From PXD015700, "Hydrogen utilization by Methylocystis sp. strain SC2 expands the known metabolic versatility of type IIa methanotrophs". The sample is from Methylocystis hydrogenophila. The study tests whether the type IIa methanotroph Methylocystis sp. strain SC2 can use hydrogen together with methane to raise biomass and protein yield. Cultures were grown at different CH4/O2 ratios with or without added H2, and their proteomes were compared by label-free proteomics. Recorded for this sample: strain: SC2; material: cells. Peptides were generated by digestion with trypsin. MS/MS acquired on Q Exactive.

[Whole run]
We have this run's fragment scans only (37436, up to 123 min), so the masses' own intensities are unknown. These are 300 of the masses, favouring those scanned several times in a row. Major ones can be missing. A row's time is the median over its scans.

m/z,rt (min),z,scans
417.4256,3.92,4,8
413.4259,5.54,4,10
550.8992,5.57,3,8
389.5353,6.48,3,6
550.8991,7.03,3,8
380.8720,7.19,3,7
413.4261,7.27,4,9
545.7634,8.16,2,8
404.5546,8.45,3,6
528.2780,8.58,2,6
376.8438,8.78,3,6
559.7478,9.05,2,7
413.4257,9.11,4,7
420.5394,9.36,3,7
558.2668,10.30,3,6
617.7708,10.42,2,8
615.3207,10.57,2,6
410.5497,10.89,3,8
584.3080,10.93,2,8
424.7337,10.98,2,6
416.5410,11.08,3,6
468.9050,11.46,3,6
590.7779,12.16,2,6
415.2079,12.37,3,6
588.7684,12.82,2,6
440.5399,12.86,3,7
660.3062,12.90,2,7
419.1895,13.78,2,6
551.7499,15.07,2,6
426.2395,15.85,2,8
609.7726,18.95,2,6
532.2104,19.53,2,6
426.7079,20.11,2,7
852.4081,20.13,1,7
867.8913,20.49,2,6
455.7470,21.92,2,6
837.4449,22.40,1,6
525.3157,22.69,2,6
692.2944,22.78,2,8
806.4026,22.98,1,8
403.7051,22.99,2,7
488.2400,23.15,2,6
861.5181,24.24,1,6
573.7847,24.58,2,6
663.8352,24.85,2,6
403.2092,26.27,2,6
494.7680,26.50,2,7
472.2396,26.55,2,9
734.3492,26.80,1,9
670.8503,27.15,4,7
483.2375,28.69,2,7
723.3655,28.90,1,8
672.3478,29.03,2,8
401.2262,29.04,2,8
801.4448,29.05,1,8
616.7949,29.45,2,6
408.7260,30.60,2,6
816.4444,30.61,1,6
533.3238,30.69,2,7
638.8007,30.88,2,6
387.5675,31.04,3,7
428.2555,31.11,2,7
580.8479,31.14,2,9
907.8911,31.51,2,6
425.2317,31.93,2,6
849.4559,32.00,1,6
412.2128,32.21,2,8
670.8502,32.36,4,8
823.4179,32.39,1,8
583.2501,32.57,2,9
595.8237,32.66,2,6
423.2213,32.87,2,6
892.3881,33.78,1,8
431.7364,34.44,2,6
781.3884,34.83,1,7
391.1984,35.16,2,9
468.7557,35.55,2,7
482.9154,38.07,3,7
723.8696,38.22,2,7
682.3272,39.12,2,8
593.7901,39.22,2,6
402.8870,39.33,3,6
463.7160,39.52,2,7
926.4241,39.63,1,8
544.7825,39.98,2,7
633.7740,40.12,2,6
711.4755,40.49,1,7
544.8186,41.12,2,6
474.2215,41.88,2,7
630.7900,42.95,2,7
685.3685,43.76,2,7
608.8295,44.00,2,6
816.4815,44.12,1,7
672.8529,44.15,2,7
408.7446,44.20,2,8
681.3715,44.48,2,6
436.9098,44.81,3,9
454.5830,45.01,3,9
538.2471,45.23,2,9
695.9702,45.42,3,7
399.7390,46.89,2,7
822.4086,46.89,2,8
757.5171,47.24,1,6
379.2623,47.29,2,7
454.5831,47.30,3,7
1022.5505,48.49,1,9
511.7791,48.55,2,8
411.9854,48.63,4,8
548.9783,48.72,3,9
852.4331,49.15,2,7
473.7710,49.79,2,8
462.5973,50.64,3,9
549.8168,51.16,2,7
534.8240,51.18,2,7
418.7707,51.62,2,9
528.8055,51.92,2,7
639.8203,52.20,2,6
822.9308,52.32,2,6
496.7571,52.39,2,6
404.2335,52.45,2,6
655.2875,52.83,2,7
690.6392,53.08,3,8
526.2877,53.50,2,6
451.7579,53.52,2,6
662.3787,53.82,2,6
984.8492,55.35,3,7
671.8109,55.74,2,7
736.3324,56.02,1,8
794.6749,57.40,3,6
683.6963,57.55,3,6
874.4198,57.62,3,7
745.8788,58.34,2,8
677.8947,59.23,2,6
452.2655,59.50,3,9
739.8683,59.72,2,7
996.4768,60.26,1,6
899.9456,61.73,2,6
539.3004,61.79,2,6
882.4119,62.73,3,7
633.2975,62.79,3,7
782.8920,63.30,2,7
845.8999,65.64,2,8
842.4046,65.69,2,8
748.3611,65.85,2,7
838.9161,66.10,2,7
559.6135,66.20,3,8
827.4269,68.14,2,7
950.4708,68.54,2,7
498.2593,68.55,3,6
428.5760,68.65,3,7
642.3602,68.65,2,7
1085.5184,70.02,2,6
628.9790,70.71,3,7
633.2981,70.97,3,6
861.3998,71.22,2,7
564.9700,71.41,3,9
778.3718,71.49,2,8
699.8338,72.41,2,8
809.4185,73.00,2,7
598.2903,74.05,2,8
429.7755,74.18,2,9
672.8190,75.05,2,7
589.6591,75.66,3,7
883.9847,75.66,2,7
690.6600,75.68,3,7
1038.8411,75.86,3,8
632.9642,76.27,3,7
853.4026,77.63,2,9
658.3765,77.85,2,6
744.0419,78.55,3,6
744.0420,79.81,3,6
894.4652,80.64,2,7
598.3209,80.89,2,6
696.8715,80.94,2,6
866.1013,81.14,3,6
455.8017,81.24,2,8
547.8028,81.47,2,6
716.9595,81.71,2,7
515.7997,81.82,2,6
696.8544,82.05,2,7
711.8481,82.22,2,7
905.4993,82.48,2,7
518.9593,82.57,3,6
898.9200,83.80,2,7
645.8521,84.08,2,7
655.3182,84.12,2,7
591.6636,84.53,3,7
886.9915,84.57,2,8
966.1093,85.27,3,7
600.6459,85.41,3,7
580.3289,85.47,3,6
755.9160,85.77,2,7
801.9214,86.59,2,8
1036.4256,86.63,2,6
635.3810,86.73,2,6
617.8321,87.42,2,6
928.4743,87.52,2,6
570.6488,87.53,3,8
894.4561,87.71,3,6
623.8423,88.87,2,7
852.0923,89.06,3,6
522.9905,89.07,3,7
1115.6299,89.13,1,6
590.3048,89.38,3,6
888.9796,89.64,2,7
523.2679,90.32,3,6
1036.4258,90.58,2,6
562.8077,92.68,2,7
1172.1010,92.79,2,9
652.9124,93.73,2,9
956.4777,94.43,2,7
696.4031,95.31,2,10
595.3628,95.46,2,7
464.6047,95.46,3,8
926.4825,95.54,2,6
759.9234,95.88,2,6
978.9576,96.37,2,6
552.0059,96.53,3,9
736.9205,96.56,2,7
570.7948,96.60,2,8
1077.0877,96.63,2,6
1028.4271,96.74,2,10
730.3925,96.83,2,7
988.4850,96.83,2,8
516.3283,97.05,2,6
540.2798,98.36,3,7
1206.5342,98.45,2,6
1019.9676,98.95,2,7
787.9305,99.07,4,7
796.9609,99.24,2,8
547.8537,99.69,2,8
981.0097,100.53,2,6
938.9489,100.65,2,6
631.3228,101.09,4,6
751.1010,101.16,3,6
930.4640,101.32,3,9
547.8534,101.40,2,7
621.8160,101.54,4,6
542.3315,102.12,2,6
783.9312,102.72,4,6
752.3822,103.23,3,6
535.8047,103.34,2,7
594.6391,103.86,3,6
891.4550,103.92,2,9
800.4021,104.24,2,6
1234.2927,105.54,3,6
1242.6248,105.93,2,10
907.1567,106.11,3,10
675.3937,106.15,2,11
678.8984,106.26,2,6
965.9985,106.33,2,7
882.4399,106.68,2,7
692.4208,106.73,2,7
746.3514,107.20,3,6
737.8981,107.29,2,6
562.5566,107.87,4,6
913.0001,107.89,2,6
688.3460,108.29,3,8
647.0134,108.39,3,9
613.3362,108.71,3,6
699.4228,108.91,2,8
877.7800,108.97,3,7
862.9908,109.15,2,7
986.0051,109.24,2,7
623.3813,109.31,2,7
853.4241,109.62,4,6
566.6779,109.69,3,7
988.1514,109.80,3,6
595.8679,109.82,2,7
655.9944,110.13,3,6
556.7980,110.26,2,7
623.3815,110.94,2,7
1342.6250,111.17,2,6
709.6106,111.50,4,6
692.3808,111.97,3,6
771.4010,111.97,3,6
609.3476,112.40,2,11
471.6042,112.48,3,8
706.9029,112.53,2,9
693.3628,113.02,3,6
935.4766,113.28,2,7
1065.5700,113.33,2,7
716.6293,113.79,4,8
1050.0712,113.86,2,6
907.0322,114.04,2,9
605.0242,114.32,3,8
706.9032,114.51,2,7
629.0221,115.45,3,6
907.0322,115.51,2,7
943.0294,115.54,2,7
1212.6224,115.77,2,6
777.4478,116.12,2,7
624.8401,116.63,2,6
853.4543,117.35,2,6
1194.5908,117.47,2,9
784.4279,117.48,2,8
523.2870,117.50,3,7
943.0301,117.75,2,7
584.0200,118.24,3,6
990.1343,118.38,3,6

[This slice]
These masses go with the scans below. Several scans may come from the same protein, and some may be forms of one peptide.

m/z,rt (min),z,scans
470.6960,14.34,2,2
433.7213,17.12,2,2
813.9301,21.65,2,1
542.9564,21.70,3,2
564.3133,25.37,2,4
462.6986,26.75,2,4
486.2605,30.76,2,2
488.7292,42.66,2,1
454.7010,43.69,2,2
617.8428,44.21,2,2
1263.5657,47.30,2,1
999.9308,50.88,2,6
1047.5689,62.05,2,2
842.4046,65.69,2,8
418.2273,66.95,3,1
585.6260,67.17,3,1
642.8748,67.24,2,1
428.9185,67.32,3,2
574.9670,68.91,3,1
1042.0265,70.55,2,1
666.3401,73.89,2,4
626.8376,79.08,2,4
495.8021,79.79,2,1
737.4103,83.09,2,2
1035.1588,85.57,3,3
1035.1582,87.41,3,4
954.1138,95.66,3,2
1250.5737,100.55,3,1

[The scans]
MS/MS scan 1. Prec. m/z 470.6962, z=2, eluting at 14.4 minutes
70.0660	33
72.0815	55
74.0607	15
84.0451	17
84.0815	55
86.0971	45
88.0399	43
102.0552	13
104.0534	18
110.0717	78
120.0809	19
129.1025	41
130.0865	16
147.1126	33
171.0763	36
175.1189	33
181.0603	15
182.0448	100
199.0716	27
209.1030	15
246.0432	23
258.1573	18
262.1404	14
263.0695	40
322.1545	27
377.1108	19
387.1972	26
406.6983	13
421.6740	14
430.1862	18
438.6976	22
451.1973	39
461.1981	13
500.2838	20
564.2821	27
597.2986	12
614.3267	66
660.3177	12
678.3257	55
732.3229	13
Likeliest peptide: DM[+15.9949]NLEM[+15.9949]R
Confidence: 99%
Labelled peaks: 84.0451 -> imm E-H2O; 86.0971 -> imm L/I; 88.0399 -> a1; 102.0552 -> imm E; 104.0534 -> imm M; 175.1189 -> y1; 199.0716 -> b2-CH4SO; 258.1573 -> y2-CH4SO; 263.0695 -> b2; 322.1545 -> y2; 377.1108 -> b3; 387.1972 -> y3-CH4SO; 438.6976 -> parent-CH4SO^2+; 451.1973 -> y3; 500.2838 -> y4-CH4SO; 564.2821 -> y4; 614.3267 -> y5-CH4SO; 660.3177 -> y5-H2O; 678.3257 -> y5

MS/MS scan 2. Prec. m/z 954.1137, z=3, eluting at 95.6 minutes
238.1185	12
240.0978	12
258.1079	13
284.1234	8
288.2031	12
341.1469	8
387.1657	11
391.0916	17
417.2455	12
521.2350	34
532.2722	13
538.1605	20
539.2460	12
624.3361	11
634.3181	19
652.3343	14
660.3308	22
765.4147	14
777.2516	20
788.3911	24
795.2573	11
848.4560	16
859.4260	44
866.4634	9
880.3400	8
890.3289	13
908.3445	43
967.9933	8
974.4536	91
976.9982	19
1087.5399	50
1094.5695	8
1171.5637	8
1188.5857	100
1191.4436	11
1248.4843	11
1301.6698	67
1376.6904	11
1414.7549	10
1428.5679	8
Likeliest peptide: EQFC[+57.0215]DDIPDAGPTIITLDAQQDELR
Confidence: 99%
Labelled peaks: 240.0978 -> b2-H2O; 258.1079 -> b2; 284.1234 -> int. PDA; 288.2031 -> y2; 341.1469 -> int. PDAG; 387.1657 -> b3-H2O; 391.0916 -> int. C[+57.0215]DD; 417.2455 -> y3; 532.2722 -> y4; 538.1605 -> int. FC[+57.0215]DD; 539.2460 -> int. PDAGPT; 660.3308 -> y5; 777.2516 -> b6-H2O; 788.3911 -> y6; 795.2573 -> b6; 859.4260 -> y7; 890.3289 -> b7-H2O; 908.3445 -> b7; 967.9933 -> y18-H2O^2+; 974.4536 -> y8; 976.9982 -> y18^2+; 1087.5399 -> y9; 1171.5637 -> y10-NH3; 1188.5857 -> y10; 1248.4843 -> b11; 1301.6698 -> y11; 1414.7549 -> y12; 1428.5679 -> b13-H2O

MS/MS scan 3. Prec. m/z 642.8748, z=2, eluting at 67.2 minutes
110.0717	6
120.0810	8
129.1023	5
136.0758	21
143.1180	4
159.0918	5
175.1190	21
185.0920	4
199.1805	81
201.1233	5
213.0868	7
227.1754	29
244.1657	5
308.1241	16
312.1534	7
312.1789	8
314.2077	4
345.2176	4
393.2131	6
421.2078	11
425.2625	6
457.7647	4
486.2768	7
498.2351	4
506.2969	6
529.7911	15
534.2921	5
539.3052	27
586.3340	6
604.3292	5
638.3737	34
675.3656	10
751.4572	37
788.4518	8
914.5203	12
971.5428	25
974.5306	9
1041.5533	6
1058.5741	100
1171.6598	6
Likeliest peptide: LLSGYLVNLHR
Confidence: 99%
Labelled peaks: 110.0717 -> imm H; 136.0758 -> imm Y; 175.1190 -> y1; 199.1805 -> a2; 201.1233 -> int. LS; 227.1754 -> b2; 308.1241 -> int. SGY; 312.1789 -> y2; 314.2077 -> b3; 421.2078 -> int. LSGY; 425.2625 -> y3; 457.7647 -> y7^2+; 486.2768 -> y8^2+; 506.2969 -> a5; 529.7911 -> y9^2+; 534.2921 -> b5; 539.3052 -> y4; 586.3340 -> y10^2+; 638.3737 -> y5; 751.4572 -> y6; 914.5203 -> y7; 971.5428 -> y8; 1041.5533 -> y9-NH3; 1058.5741 -> y9; 1171.6598 -> y10
Looks chimeric with: DPVWIADGVVSK/2 at m/z 643.34, with 213.0868 -> b2; 312.1534 -> b3; 498.2351 -> b4; 604.3292 -> y6; 675.3656 -> y7; 788.4518 -> y8; 974.5306 -> y9

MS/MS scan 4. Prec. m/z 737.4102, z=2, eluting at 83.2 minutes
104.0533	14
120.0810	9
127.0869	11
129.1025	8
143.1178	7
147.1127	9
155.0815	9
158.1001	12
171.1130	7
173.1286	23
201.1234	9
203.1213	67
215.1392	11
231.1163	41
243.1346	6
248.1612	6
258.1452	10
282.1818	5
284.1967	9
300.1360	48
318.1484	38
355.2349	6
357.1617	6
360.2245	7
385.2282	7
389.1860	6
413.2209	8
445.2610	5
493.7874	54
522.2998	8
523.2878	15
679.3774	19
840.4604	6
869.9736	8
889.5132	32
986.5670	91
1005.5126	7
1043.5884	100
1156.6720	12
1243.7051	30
Likeliest peptide: MVSIGPPLGVYGGVK
Confidence: 99%
Labelled peaks: 104.0533 -> imm M; 127.0869 -> int. GP-CO; 129.1025 -> y1-H2O; 143.1178 -> int. IG-CO; 147.1127 -> y1; 155.0815 -> int. GP; 171.1130 -> int. IG; 173.1286 -> int. SI-CO; 201.1234 -> int. SI; 203.1213 -> a2; 231.1163 -> b2; 258.1452 -> int. SIG; 300.1360 -> b3-H2O; 318.1484 -> b3; 360.2245 -> y4; 413.2209 -> b4-H2O; 445.2610 -> y9^2+; 493.7874 -> y10^2+; 522.2998 -> y11^2+; 523.2878 -> y5; 679.3774 -> y7; 889.5132 -> y9; 986.5670 -> y10; 1043.5884 -> y11; 1156.6720 -> y12; 1243.7051 -> y13

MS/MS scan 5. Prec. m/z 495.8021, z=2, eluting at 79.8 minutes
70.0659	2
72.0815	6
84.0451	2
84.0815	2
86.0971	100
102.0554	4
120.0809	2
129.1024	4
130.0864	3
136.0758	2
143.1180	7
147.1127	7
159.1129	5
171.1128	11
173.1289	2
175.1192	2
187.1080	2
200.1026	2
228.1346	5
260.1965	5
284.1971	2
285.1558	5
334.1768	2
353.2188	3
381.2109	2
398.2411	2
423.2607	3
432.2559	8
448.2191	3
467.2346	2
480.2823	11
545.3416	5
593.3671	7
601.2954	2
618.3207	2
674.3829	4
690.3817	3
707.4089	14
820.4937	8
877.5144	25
Likeliest peptide: LGLNLGYLK
Confidence: 99%
Labelled peaks: 84.0815 -> imm K-NH3; 86.0971 -> imm L/I; 129.1024 -> y1-H2O; 130.0864 -> y1-NH3; 136.0758 -> imm Y; 143.1180 -> a2; 147.1127 -> y1; 171.1128 -> b2; 228.1346 -> int. LN; 260.1965 -> y2; 284.1971 -> b3; 285.1558 -> int. GLN; 334.1768 -> int. LGY; 381.2109 -> b4-NH3; 398.2411 -> b4; 423.2607 -> y3; 448.2191 -> int. NLGY; 480.2823 -> y4; 593.3671 -> y5; 690.3817 -> y6-NH3; 707.4089 -> y6; 820.4937 -> y7; 877.5144 -> y8

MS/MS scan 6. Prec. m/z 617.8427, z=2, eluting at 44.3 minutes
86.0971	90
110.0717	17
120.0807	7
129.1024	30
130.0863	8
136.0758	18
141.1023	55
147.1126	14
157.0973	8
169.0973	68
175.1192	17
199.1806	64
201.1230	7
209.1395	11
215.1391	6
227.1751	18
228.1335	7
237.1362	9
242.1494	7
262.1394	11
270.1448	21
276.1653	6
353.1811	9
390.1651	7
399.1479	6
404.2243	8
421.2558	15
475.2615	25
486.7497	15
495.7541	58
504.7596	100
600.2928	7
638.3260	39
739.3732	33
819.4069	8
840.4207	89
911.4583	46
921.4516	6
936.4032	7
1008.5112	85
Likeliest peptide: LIPATTYAQTR
Confidence: 99%
Labelled peaks: 86.0971 -> imm L/I; 136.0758 -> imm Y; 141.1023 -> int. PA-CO; 169.0973 -> int. PA; 175.1192 -> y1; 199.1806 -> a2; 227.1751 -> b2; 270.1448 -> int. PAT; 276.1653 -> y2; 404.2243 -> y3; 475.2615 -> y4; 495.7541 -> y9-H2O^2+; 504.7596 -> y9^2+; 638.3260 -> y5; 739.3732 -> y6; 840.4207 -> y7; 911.4583 -> y8; 1008.5112 -> y9

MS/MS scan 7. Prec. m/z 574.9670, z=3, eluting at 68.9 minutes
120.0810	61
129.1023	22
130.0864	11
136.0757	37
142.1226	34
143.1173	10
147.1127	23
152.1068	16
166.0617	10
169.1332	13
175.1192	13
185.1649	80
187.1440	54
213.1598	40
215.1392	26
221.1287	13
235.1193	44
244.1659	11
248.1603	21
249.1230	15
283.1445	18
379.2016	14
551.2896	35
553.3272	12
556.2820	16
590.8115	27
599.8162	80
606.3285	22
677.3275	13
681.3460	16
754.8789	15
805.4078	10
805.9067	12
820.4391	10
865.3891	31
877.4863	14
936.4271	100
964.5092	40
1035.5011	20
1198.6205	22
Likeliest peptide: LTFYPHSSAIGAVMTK
Confidence: 99%
Labelled peaks: 120.0810 -> imm F; 129.1023 -> y1-H2O; 130.0864 -> y1-NH3; 136.0757 -> imm Y; 147.1127 -> y1; 187.1440 -> a2; 215.1392 -> b2; 221.1287 -> int. TF-CO; 235.1193 -> int. PH; 248.1603 -> y2; 249.1230 -> int. TF; 379.2016 -> y3; 551.2896 -> y11^2+; 590.8115 -> y12-H2O^2+; 599.8162 -> y12^2+; 606.3285 -> y6; 681.3460 -> y13^2+; 754.8789 -> y14^2+; 805.4078 -> y15^2+; 805.9067 -> y15^2+ iso1; 877.4863 -> y9; 964.5092 -> y10; 1198.6205 -> y12

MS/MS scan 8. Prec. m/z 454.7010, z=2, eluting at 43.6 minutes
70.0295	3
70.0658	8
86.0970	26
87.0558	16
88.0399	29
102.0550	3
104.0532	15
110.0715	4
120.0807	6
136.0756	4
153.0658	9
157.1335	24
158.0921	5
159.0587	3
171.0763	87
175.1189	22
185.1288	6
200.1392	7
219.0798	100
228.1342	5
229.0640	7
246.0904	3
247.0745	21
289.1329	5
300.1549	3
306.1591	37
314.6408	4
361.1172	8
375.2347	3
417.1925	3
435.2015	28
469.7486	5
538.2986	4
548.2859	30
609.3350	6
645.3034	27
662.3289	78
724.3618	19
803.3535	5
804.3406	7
Likeliest peptide: DMNLEMR
Confidence: 99%
Labelled peaks: 86.0970 -> imm L/I; 87.0558 -> imm N; 88.0399 -> a1; 102.0550 -> imm E; 104.0532 -> imm M; 158.0921 -> y1-NH3; 175.1189 -> y1; 200.1392 -> int. NL-CO; 219.0798 -> a2; 228.1342 -> int. NL; 229.0640 -> b2-H2O; 246.0904 -> int. MN; 247.0745 -> b2; 289.1329 -> y2-NH3; 306.1591 -> y2; 361.1172 -> b3; 417.1925 -> y3-H2O; 435.2015 -> y3; 548.2859 -> y4; 645.3034 -> y5-NH3; 662.3289 -> y5

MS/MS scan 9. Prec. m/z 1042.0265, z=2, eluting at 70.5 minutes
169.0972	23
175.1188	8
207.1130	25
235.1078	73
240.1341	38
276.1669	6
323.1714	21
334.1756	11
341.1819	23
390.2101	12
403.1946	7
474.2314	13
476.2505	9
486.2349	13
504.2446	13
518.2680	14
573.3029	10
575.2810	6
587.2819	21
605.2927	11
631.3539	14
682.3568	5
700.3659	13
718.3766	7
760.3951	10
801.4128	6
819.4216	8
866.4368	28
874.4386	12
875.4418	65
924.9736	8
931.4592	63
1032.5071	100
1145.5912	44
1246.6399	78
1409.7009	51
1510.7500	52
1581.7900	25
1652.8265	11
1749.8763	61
Likeliest peptide: YAVPAATYTITGNELQNTR
Confidence: 99%
Labelled peaks: 169.0972 -> int. PA; 175.1188 -> y1; 207.1130 -> a2; 235.1078 -> b2; 240.1341 -> int. PAA; 276.1669 -> y2; 334.1756 -> b3; 341.1819 -> int. PAAT; 390.2101 -> y3; 504.2446 -> int. PAATY; 518.2680 -> y4; 573.3029 -> b6; 605.2927 -> int. PAATYT; 631.3539 -> y5; 760.3951 -> y6; 866.4368 -> y16-H2O^2+; 874.4386 -> y7; 875.4418 -> y16^2+; 924.9736 -> y17^2+; 931.4592 -> y8; 1032.5071 -> y9; 1145.5912 -> y10; 1246.6399 -> y11; 1409.7009 -> y12; 1510.7500 -> y13; 1581.7900 -> y14; 1652.8265 -> y15; 1749.8763 -> y16

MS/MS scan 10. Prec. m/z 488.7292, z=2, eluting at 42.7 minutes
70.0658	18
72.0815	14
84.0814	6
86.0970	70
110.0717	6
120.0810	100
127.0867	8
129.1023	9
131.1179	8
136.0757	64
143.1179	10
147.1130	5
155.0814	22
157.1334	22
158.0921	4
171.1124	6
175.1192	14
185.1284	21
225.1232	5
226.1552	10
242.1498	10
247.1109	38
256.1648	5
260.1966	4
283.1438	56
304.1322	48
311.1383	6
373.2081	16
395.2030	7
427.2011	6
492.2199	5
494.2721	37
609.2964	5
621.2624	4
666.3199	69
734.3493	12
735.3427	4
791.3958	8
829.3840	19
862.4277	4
Likeliest peptide: FYGDVGYR
Confidence: 99%
Labelled peaks: 72.0815 -> imm V; 120.0810 -> imm F; 136.0757 -> imm Y; 158.0921 -> y1-NH3; 175.1192 -> y1; 283.1438 -> a2; 311.1383 -> b2; 395.2030 -> y3; 494.2721 -> y4; 609.2964 -> y5; 621.2624 -> b6-H2O; 666.3199 -> y6; 829.3840 -> y7

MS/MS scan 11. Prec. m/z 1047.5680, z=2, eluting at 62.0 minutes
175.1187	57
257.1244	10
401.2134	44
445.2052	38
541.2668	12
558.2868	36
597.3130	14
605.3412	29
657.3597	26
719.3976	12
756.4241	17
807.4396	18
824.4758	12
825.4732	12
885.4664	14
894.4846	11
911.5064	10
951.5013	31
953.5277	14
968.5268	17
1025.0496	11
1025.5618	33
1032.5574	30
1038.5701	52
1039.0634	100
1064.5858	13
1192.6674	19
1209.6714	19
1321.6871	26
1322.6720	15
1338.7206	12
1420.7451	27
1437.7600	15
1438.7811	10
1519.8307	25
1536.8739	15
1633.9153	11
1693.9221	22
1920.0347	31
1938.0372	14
Likeliest peptide: STQQIVVEQIGSPIGRPER
Confidence: 99%
Labelled peaks: 175.1187 -> y1; 257.1244 -> int. QQ; 401.2134 -> y3; 445.2052 -> b4; 541.2668 -> b5-NH3; 558.2868 -> b5; 597.3130 -> y5-NH3; 605.3412 -> y11^2+; 657.3597 -> b6; 719.3976 -> y13^2+; 756.4241 -> b7; 807.4396 -> y7-NH3; 824.4758 -> y7; 825.4732 -> y15^2+; 885.4664 -> b8; 894.4846 -> y8-NH3; 911.5064 -> y8; 951.5013 -> y9-NH3; 953.5277 -> y17^2+; 968.5268 -> y9; 1038.5701 -> parent-H2O^2+; 1039.0634 -> parent-NH3^2+; 1064.5858 -> y10-NH3; 1209.6714 -> y11; 1321.6871 -> y12-NH3; 1338.7206 -> y12; 1420.7451 -> y13-NH3; 1437.7600 -> y13; 1519.8307 -> b15-H2O; 1536.8739 -> y14; 1693.9221 -> b16; 1920.0347 -> b18

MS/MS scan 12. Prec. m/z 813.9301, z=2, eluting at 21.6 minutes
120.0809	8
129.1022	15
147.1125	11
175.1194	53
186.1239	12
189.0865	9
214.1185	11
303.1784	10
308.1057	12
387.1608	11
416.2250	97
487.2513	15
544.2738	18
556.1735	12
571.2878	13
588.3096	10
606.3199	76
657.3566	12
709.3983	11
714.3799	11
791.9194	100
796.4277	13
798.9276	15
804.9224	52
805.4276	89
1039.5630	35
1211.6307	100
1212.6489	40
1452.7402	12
Likeliest peptide: STARPPVQTTPSTQR
Confidence: 90%
Labelled peaks: 175.1194 -> y1; 189.0865 -> b2; 303.1784 -> y2; 416.2250 -> b4; 571.2878 -> y5-NH3; 588.3096 -> y5; 606.3199 -> y11^2+; 709.3983 -> b7; 804.9224 -> parent-H2O^2+; 805.4276 -> parent-NH3^2+; 1039.5630 -> b10; 1211.6307 -> y11; 1452.7402 -> b14

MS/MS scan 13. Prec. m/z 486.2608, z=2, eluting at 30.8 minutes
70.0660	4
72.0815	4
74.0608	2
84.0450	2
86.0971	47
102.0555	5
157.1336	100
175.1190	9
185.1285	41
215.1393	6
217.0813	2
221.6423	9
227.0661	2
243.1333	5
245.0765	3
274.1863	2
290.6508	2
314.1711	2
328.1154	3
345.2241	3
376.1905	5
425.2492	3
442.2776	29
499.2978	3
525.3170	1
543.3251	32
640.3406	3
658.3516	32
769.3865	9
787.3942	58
Likeliest peptide: ALEDTPAVR
Confidence: 99%
Labelled peaks: 70.0660 -> imm P; 72.0815 -> imm V; 74.0608 -> imm T; 84.0450 -> imm E-H2O; 86.0971 -> imm L/I; 102.0555 -> imm E; 157.1336 -> a2; 175.1190 -> y1; 185.1285 -> b2; 215.1393 -> int. LE-CO; 217.0813 -> int. DT; 221.6423 -> y4^2+; 227.0661 -> int. ED-H2O; 243.1333 -> int. LE; 245.0765 -> int. ED; 274.1863 -> y2; 314.1711 -> b3; 345.2241 -> y3; 425.2492 -> y4-NH3; 442.2776 -> y4; 525.3170 -> y5-H2O; 543.3251 -> y5; 640.3406 -> y6-H2O; 658.3516 -> y6; 769.3865 -> y7-H2O; 787.3942 -> y7

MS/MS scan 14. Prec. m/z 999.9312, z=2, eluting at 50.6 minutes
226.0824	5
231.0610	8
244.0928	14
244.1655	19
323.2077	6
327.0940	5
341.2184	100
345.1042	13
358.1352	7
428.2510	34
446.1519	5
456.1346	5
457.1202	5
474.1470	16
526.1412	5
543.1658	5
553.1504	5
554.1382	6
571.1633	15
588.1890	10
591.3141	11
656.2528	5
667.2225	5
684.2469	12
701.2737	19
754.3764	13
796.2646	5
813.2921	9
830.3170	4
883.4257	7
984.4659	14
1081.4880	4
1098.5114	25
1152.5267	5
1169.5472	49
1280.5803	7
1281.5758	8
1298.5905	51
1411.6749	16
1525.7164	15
Likeliest peptide: not identified

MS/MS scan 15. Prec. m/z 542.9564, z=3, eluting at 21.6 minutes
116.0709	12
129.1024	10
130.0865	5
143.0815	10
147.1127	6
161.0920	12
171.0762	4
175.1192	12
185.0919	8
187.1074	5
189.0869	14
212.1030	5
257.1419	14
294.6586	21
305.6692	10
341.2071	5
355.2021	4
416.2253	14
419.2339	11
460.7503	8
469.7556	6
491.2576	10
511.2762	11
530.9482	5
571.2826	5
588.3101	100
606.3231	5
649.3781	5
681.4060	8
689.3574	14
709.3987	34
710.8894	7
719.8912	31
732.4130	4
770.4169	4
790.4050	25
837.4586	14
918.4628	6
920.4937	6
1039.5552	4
Same neutral mass as scan 12, in a different charge state and at about the same time. Shared peaks include that scan's b2, b4, b7, b10, y1, y5 and y11^2+.
Likeliest peptide: STARPPVQTTPSTQR
Confidence: 99%
Labelled peaks: 161.0920 -> a2; 171.0762 -> b2-H2O; 175.1192 -> y1; 185.0919 -> int. PS; 189.0869 -> b2; 257.1419 -> b5^2+; 294.6586 -> y5^2+; 305.6692 -> b6^2+; 355.2021 -> b7^2+; 416.2253 -> b4; 419.2339 -> b8^2+; 460.7503 -> b9-H2O^2+; 469.7556 -> b9^2+; 491.2576 -> y4; 511.2762 -> b10-H2O^2+; 571.2826 -> y5-NH3; 588.3101 -> y5; 606.3231 -> y11^2+; 681.4060 -> a7; 689.3574 -> y6; 709.3987 -> b7; 710.8894 -> y13-H2O^2+; 719.8912 -> y13^2+; 770.4169 -> y14^2+; 790.4050 -> y7; 837.4586 -> b8; 918.4628 -> y8; 920.4937 -> b9-H2O; 1039.5552 -> b10

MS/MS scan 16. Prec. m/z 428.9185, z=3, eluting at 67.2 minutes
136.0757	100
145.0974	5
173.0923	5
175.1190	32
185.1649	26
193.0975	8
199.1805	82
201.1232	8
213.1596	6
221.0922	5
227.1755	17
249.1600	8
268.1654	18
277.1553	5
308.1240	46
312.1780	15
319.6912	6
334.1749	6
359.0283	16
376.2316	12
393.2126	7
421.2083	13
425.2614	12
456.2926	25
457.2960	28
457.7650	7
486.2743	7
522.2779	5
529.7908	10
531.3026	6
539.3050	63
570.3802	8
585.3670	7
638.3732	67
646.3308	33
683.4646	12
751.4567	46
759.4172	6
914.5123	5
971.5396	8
The same neutral mass as scan 3, in a different charge state and at about the same time. Recurring here: scan 3's y4, y5, y6, y7, y7^2+, y8, y8^2+ and y9^2+.
Likeliest peptide: LLSGYLVNLHR
Confidence: 99%
Labelled peaks: 136.0757 -> imm Y; 175.1190 -> y1; 185.1649 -> int. LV-CO; 193.0975 -> int. GY-CO; 199.1805 -> a2; 201.1232 -> int. LS; 213.1596 -> int. LV; 221.0922 -> int. GY; 227.1755 -> b2; 249.1600 -> int. YL-CO; 277.1553 -> int. YL; 308.1240 -> int. SGY; 312.1780 -> y2; 319.6912 -> y5^2+; 334.1749 -> int. GYL; 376.2316 -> y6^2+; 421.2083 -> int. LSGY; 425.2614 -> y3; 457.7650 -> y7^2+; 486.2743 -> y8^2+; 522.2779 -> y4-NH3; 529.7908 -> y9^2+; 539.3050 -> y4; 638.3732 -> y5; 751.4567 -> y6; 914.5123 -> y7; 971.5396 -> y8

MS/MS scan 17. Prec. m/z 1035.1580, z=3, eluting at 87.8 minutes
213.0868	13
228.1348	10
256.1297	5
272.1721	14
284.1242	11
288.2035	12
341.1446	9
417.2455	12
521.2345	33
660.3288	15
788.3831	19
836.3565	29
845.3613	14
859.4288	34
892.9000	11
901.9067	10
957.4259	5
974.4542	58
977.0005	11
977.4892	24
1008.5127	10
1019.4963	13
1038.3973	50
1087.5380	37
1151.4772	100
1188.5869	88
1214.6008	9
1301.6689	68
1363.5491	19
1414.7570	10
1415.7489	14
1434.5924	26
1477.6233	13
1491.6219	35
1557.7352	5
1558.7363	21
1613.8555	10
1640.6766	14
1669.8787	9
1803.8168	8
Against scan 2, the neutral mass is about 243.13 Da heavier. Shared peaks include that scan's y6, y7, y8, y9, y10, y11, y12 and y18^2+. Shifted by that mass: that scan's b6 to 1038.3973 (b8 here), b7 to 1151.4772 (b9 here), b11 to 1491.6219 (b13 here).
Likeliest peptide: SREQFC[+57.0215]DDIPDAGPTIITLDAQQDELR
Confidence: 99%
Labelled peaks: 213.0868 -> int. PD; 256.1297 -> int. GPT; 284.1242 -> int. PDA; 288.2035 -> y2; 341.1446 -> int. PDAG; 417.2455 -> y3; 660.3288 -> y5; 788.3831 -> y6; 836.3565 -> b15-H2O^2+; 845.3613 -> b15^2+; 859.4288 -> y7; 892.9000 -> b16-H2O^2+; 901.9067 -> b16^2+; 957.4259 -> y8-NH3; 974.4542 -> y8; 977.0005 -> y18^2+; 1038.3973 -> b8; 1087.5380 -> y9; 1151.4772 -> b9; 1188.5869 -> y10; 1301.6689 -> y11; 1363.5491 -> b11; 1414.7570 -> y12; 1415.7489 -> y12 iso1; 1434.5924 -> b12; 1491.6219 -> b13; 1669.8787 -> y15

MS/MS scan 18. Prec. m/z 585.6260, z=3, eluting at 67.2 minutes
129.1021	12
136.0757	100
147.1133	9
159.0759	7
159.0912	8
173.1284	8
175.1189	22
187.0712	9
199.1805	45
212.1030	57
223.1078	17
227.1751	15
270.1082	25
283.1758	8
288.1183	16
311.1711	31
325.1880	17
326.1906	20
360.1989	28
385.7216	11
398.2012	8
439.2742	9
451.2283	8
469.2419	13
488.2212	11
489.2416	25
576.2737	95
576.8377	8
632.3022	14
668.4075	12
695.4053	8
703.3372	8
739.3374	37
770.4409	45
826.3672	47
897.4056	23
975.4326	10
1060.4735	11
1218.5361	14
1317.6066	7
Likeliest peptide: ILPNVSAYASYSEANR
Confidence: 99%
Labelled peaks: 136.0757 -> imm Y; 159.0759 -> int. SA; 175.1189 -> y1; 199.1805 -> a2; 212.1030 -> int. PN; 227.1751 -> b2; 270.1082 -> int. SEA-H2O; 288.1183 -> int. SEA; 311.1711 -> int. PNV; 325.1880 -> int. LPN; 360.1989 -> y3; 398.2012 -> int. PNVS; 469.2419 -> int. PNVSA; 489.2416 -> y4; 576.2737 -> y5; 632.3022 -> int. PNVSAY; 695.4053 -> b7; 739.3374 -> y6; 826.3672 -> y7; 897.4056 -> y8; 1060.4735 -> y9; 1218.5361 -> y11; 1317.6066 -> y12

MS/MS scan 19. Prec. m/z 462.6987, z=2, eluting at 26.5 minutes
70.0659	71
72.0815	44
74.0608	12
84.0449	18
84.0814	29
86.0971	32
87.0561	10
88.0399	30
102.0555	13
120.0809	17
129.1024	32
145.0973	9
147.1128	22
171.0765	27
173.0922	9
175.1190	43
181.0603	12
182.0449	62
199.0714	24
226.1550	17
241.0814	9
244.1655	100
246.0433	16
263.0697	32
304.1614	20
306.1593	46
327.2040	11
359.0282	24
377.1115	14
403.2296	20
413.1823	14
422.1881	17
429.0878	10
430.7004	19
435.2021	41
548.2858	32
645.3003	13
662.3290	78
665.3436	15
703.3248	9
Relative to scan 1, this peptide measures about 16.00 Da lighter. The peaks in common include that scan's b2, b3 and y1. Shifted by that mass: scan 1's y2 to 306.1593, y3 to 435.2021, y4 to 548.2858, y5 to 662.3290.
Likeliest peptide: DM[+15.9949]NLEMR
Confidence: 99%
Labelled peaks: 84.0449 -> imm E-H2O; 86.0971 -> imm L/I; 87.0561 -> imm N; 88.0399 -> a1; 102.0555 -> imm E; 175.1190 -> y1; 199.0714 -> b2-CH4SO; 263.0697 -> b2; 306.1593 -> y2; 377.1115 -> b3; 430.7004 -> parent-CH4SO^2+; 435.2021 -> y3; 548.2858 -> y4; 645.3003 -> y5-NH3; 662.3290 -> y5

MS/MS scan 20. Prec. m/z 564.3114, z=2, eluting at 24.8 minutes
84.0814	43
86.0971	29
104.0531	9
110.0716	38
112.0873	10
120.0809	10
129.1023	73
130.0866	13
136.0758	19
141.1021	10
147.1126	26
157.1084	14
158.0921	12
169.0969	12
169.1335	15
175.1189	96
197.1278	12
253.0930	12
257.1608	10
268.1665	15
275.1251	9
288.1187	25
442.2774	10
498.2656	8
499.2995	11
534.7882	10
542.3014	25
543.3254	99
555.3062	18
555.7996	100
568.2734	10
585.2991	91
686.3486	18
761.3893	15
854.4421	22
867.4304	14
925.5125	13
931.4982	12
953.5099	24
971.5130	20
Compared with scan 13, the neutral mass is about 156.10 Da heavier. Recurring here: that scan's y1, y4 and y5.
Likeliest peptide: RALEDTPAVR
Confidence: 99%
Labelled peaks: 86.0971 -> imm L/I; 112.0873 -> imm R-NH3; 141.1021 -> int. PA-CO; 157.1084 -> y1-H2O; 158.0921 -> y1-NH3; 169.0969 -> int. PA; 175.1189 -> y1; 257.1608 -> y2-NH3; 268.1665 -> int. PAV; 442.2774 -> y4; 543.3254 -> y5; 555.3062 -> parent-H2O^2+; 555.7996 -> parent-NH3^2+; 568.2734 -> b5-NH3; 585.2991 -> b5; 686.3486 -> b6; 854.4421 -> b8; 925.5125 -> a9; 953.5099 -> b9; 971.5130 -> y9

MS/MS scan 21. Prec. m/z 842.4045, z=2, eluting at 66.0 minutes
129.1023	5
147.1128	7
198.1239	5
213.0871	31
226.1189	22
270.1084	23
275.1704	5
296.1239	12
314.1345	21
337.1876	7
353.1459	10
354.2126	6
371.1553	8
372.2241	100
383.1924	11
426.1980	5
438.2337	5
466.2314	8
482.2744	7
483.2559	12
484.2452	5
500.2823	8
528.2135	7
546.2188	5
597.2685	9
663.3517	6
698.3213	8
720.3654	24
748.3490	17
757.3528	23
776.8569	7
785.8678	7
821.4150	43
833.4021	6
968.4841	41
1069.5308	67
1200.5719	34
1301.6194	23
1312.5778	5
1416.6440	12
Likeliest peptide: LGPDTMTFTGYQPQK
Confidence: 99%
Labelled peaks: 129.1023 -> y1-H2O; 147.1128 -> y1; 198.1239 -> int. QP-CO; 213.0871 -> int. PD; 226.1189 -> int. QP; 270.1084 -> int. GPD; 275.1704 -> y2; 296.1239 -> int. PDT-H2O; 314.1345 -> int. PDT; 354.2126 -> y3-H2O; 371.1553 -> int. GPDT; 372.2241 -> y3; 383.1924 -> b4; 466.2314 -> b5-H2O; 482.2744 -> y4-H2O; 483.2559 -> y4-NH3; 484.2452 -> b5; 500.2823 -> y4; 546.2188 -> int. PDTMT; 597.2685 -> b6-H2O; 663.3517 -> y5; 698.3213 -> b7-H2O; 720.3654 -> y6; 748.3490 -> y13-H2O^2+; 757.3528 -> y13^2+; 776.8569 -> y14-H2O^2+; 785.8678 -> y14^2+; 821.4150 -> y7; 833.4021 -> parent-H2O^2+; 968.4841 -> y8; 1069.5308 -> y9; 1200.5719 -> y10; 1301.6194 -> y11; 1312.5778 -> b12; 1416.6440 -> y12

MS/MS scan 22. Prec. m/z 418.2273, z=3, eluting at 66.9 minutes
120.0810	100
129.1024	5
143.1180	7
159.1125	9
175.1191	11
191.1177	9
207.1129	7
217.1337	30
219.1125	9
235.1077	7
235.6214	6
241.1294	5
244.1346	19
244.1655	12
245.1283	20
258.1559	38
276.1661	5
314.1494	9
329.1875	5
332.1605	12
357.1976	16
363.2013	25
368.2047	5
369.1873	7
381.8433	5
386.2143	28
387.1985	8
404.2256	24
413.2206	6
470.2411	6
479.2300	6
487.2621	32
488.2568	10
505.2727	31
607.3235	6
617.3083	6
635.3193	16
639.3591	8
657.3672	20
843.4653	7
Likeliest peptide: FPFSVGLTQSR[+14.0157]
Confidence: 75%
Runners-up: none of these (confidence 25%)
Labelled peaks: 120.0810 -> imm F; 207.1129 -> int. FS-CO; 217.1337 -> a2; 235.1077 -> int. FS; 244.1346 -> y4-H2O^2+; 245.1283 -> b2; 258.1559 -> y2-H2O; 276.1661 -> y2; 314.1494 -> int. PFS-H2O; 329.1875 -> y6-H2O^2+; 332.1605 -> int. PFS; 386.2143 -> y3-H2O; 387.1985 -> y3-NH3; 404.2256 -> y3; 479.2300 -> b4; 487.2621 -> y4-H2O; 505.2727 -> y4; 607.3235 -> a6; 617.3083 -> b6-H2O; 635.3193 -> b6; 657.3672 -> y6-H2O; 843.4653 -> y8-H2O

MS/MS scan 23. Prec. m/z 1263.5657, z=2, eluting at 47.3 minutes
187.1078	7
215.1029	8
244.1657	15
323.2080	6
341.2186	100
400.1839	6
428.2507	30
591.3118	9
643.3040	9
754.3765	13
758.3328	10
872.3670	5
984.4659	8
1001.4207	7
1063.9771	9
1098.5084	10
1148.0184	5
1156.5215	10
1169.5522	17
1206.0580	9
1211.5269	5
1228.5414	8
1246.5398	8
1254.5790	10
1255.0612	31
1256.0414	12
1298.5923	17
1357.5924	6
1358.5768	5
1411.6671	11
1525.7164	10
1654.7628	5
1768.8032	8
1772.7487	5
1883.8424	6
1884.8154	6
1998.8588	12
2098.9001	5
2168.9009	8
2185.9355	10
Likeliest peptide: unassigned

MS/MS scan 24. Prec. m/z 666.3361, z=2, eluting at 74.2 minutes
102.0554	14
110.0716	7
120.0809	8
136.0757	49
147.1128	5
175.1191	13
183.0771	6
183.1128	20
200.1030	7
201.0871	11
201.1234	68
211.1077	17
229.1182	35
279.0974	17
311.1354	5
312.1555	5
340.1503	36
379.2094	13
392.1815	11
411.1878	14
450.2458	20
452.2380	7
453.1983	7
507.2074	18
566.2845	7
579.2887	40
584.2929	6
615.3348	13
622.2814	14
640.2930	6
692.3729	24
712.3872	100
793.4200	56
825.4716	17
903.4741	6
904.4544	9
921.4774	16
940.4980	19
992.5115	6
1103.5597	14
Likeliest peptide: [-17.0265]-QVEAQTIEAGFR
Confidence: 90%
Labelled peaks: 102.0554 -> imm E; 120.0809 -> imm F; 175.1191 -> y1; 183.0771 -> int. EA-H2O; 183.1128 -> a2; 200.1030 -> int. AQ; 201.0871 -> int. EA; 211.1077 -> b2; 312.1555 -> a3; 340.1503 -> b3; 379.2094 -> y3; 411.1878 -> b4; 450.2458 -> y4; 452.2380 -> y8-H2O^2+; 579.2887 -> y5; 622.2814 -> b6-H2O; 640.2930 -> b6; 692.3729 -> y6; 793.4200 -> y7; 903.4741 -> y8-H2O; 904.4544 -> y8-NH3; 921.4774 -> y8; 992.5115 -> y9
Looks chimeric with: DLYDLPPEELK/2 at m/z 666.34, with 147.1128 -> y1; 229.1182 -> b2; 392.1815 -> b3; 507.2074 -> b4; 615.3348 -> y5; 712.3872 -> y6; 825.4716 -> y7; 940.4980 -> y8; 1103.5597 -> y9

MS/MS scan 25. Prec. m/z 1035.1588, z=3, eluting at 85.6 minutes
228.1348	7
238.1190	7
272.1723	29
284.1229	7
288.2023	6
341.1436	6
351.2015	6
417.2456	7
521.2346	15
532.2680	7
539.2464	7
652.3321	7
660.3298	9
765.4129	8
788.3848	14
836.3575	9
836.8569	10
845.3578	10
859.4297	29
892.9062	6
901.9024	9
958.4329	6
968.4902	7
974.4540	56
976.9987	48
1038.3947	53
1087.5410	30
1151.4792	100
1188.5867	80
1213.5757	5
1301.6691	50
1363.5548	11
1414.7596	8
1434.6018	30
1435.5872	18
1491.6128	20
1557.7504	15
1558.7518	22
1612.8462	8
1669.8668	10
The same precursor as scan 17, but 2 min earlier. The peaks in common include scan 17's y7, y8, y9, y10, y11, y12, y15 and y18^2+.
Likeliest peptide: SREQFC[+57.0215]DDIPDAGPTIITLDAQQDELR
Confidence: 99%
Labelled peaks: 284.1229 -> int. PDA; 288.2023 -> y2; 341.1436 -> int. PDAG; 417.2456 -> y3; 532.2680 -> y4; 539.2464 -> int. PDAGPT; 660.3298 -> y5; 788.3848 -> y6; 836.3575 -> b15-H2O^2+; 836.8569 -> b15-NH3^2+; 845.3578 -> b15^2+; 859.4297 -> y7; 892.9062 -> b16-H2O^2+; 901.9024 -> b16^2+; 958.4329 -> b17^2+; 968.4902 -> y18-NH3^2+; 974.4540 -> y8; 976.9987 -> y18^2+; 1038.3947 -> b8; 1087.5410 -> y9; 1151.4792 -> b9; 1188.5867 -> y10; 1213.5757 -> b22-H2O^2+; 1301.6691 -> y11; 1363.5548 -> b11; 1414.7596 -> y12; 1434.6018 -> b12; 1491.6128 -> b13; 1612.8462 -> y14; 1669.8668 -> y15

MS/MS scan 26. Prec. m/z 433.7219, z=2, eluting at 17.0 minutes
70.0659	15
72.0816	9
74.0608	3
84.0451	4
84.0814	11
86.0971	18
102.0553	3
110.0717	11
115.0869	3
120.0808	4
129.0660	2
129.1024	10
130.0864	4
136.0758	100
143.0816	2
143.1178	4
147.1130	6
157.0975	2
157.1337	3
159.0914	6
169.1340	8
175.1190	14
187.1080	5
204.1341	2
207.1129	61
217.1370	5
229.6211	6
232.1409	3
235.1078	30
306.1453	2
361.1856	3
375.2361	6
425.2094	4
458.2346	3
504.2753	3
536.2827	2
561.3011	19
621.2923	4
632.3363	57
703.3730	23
Likeliest peptide: YAAGETVR
Confidence: 99%
Labelled peaks: 72.0816 -> imm V; 74.0608 -> imm T; 84.0451 -> imm E-H2O; 102.0553 -> imm E; 115.0869 -> int. AA-CO; 129.0660 -> int. AG; 136.0758 -> imm Y; 143.0816 -> int. AA; 175.1190 -> y1; 207.1129 -> a2; 235.1078 -> b2; 306.1453 -> b3; 375.2361 -> y3; 425.2094 -> parent-NH3^2+; 504.2753 -> y4; 561.3011 -> y5; 632.3363 -> y6; 703.3730 -> y7

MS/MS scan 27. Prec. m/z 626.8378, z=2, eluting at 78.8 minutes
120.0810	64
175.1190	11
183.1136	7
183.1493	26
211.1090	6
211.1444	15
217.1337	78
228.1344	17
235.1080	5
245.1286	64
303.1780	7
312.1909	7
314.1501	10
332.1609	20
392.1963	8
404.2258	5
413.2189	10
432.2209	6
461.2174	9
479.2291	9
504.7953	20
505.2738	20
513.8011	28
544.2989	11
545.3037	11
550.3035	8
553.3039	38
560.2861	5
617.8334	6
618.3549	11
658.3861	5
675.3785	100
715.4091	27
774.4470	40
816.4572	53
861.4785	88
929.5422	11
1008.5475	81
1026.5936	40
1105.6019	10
Likeliest peptide: FPFSVGLTQSR[+14.0157]
Confidence: 55%
Runners-up: none of these (confidence 45%)
Labelled peaks: 120.0810 -> imm F; 217.1337 -> a2; 235.1080 -> int. FS; 245.1286 -> b2; 314.1501 -> int. PFS-H2O; 332.1609 -> int. PFS; 392.1963 -> b3; 404.2258 -> y3; 461.2174 -> b4-H2O; 479.2291 -> b4; 505.2738 -> y4; 544.2989 -> y10-H2O^2+; 553.3039 -> y10^2+; 560.2861 -> b5-H2O; 617.8334 -> parent-H2O^2+; 618.3549 -> y5; 675.3785 -> y6; 774.4470 -> y7; 861.4785 -> y8; 1008.5475 -> y9; 1105.6019 -> y10

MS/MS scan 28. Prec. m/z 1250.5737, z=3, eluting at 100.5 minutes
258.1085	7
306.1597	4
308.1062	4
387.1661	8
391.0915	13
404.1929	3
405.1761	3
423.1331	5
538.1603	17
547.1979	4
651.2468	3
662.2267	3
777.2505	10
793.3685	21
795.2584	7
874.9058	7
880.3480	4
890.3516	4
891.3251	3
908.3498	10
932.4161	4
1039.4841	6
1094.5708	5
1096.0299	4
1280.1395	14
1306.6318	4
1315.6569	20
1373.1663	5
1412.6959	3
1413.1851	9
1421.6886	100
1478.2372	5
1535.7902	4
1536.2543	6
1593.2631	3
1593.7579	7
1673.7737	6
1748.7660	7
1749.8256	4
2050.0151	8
Against scan 2, this peptide measures about 889.38 Da heavier. The peaks in common include that scan's b2, b6 and b7. Shifted by that mass: that scan's y3 to 1306.6318 (y10 here).
Likeliest peptide: EQFC[+57.0215]DDIPDAGPTIITLDAQQDELRDMNLEMR
Confidence: 99%
Labelled peaks: 258.1085 -> b2; 306.1597 -> y2; 308.1062 -> int. FC[+57.0215]; 387.1661 -> b3-H2O; 391.0915 -> int. C[+57.0215]DD; 405.1761 -> b3; 423.1331 -> int. FC[+57.0215]D; 538.1603 -> int. FC[+57.0215]DD; 547.1979 -> b4-H2O; 662.2267 -> b5-H2O; 777.2505 -> b6-H2O; 793.3685 -> y6; 795.2584 -> b6; 874.9058 -> y14^2+; 880.3480 -> a7; 890.3516 -> b7-H2O; 891.3251 -> b7-NH3; 908.3498 -> b7; 932.4161 -> y15^2+; 1039.4841 -> y17^2+; 1096.0299 -> y18^2+; 1280.1395 -> y22^2+; 1306.6318 -> y10; 1315.6569 -> y23^2+; 1373.1663 -> y24^2+; 1412.6959 -> y25-H2O^2+; 1413.1851 -> y25-NH3^2+; 1421.6886 -> b25^2+; 1478.2372 -> y26^2+; 1593.2631 -> y28^2+; 1593.7579 -> y28^2+ iso1

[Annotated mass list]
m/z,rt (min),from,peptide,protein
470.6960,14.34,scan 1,DM[+15.9949]NLEM[+15.9949]R,Uncharacterized protein (A0A9W6GW64)
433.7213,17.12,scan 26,YAAGETVR,Carboxypeptidase regulatory-like domain-containing protein (A0A3G8M189)
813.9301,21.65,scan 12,STARPPVQTTPSTQR,TonB-dependent receptor (A0A3G8M4G4)
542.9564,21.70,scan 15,STARPPVQTTPSTQR,TonB-dependent receptor (A0A3G8M4G4)
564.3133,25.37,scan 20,RALEDTPAVR,rpmD
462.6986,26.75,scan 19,DM[+15.9949]NLEMR,Uncharacterized protein (A0A9W6GW64)
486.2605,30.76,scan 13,ALEDTPAVR,rpmD
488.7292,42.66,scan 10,FYGDVGYR,TonB-dependent receptor (A0A3G8M4G4)
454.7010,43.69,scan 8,DMNLEMR,Uncharacterized protein (A0A9W6GW64)
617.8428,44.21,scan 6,LIPATTYAQTR,Carboxypeptidase regulatory-like domain-containing protein (A0A3G8M189)
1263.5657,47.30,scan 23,unlabelled,-
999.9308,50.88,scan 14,unlabelled,-
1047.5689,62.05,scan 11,STQQIVVEQIGSPIGRPER,rpmD
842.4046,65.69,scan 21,LGPDTMTFTGYQPQK,a variant or close relative of Uncharacterized protein (A0A9W6GW64)
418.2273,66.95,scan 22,FPFSVGLTQSR[+14.0157] (uncertain),"a variant or close relative of Uncharacterized protein (A0A9W6GW64), if the peptide is right"
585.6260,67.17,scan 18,ILPNVSAYASYSEANR,TonB-dependent receptor (A0A3G8M4G4)
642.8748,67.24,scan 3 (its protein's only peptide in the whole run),LLSGYLVNLHR,Uncharacterized protein (A0ABX6EM54) (rests on one peptide)
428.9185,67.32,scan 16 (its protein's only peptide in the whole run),LLSGYLVNLHR,Uncharacterized protein (A0ABX6EM54) (rests on one peptide)
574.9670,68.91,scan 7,LTFYPHSSAIGAVMTK,ABC transporter substrate-binding protein (A0ABX6EIX9)
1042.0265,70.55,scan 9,YAVPAATYTITGNELQNTR,TonB-dependent receptor (A0A3G8M4G4)
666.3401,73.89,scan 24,[-17.0265]-QVEAQTIEAGFR,TonB-dependent receptor (A0A3G8M4G4)
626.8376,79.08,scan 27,FPFSVGLTQSR[+14.0157] (uncertain),"a variant or close relative of Uncharacterized protein (A0A9W6GW64), if the peptide is right"
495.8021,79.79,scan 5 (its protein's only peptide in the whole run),LGLNLGYLK,DUF1134 domain-containing protein (A0ABX6EFS0) (rests on one peptide)
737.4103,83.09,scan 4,MVSIGPPLGVYGGVK,TonB-dependent receptor (A0A3G8M4G4)
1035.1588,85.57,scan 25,SREQFC[+57.0215]DDIPDAGPTIITLDAQQDELR,Uncharacterized protein (A0A9W6GW64)
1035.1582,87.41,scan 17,SREQFC[+57.0215]DDIPDAGPTIITLDAQQDELR,Uncharacterized protein (A0A9W6GW64)
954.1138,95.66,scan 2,EQFC[+57.0215]DDIPDAGPTIITLDAQQDELR,Uncharacterized protein (A0A9W6GW64)
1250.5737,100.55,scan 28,EQFC[+57.0215]DDIPDAGPTIITLDAQQDELRDMNLEMR,Uncharacterized protein (A0A9W6GW64)

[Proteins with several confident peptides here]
- Scans 1, 2, 8, 17, 19, 21, 25 and 28: 5 peptides of Uncharacterized protein (LMG27198_32050, A0A9W6GW64, Methylocystis echinoides) or of its close relatives. Scans 22 and 27 may belong here too.
- Scans 4, 9, 10, 12, 15, 18 and 24: 6 peptides of TonB-dependent receptor (EHO51_09020, A0A3G8M4G4, Methylocystis rosea). These scans cover residues 38-52, 77-95, 252-259, 513-528, 558-569 and 782-796 of its 799 residues.
- Scans 6 and 26: 2 peptides of Carboxypeptidase regulatory-like domain-containing protein (EHO51_02425, A0A3G8M189, Methylocystis rosea). These scans cover residues 63-81 of its 173 residues.
- Scans 11, 13 and 20: 3 peptides of Large ribosomal subunit protein uL30 (rpmD, A0A3G8M686, Methylocystis rosea). These scans cover residues 4-22 and 39-48 of its 69 residues.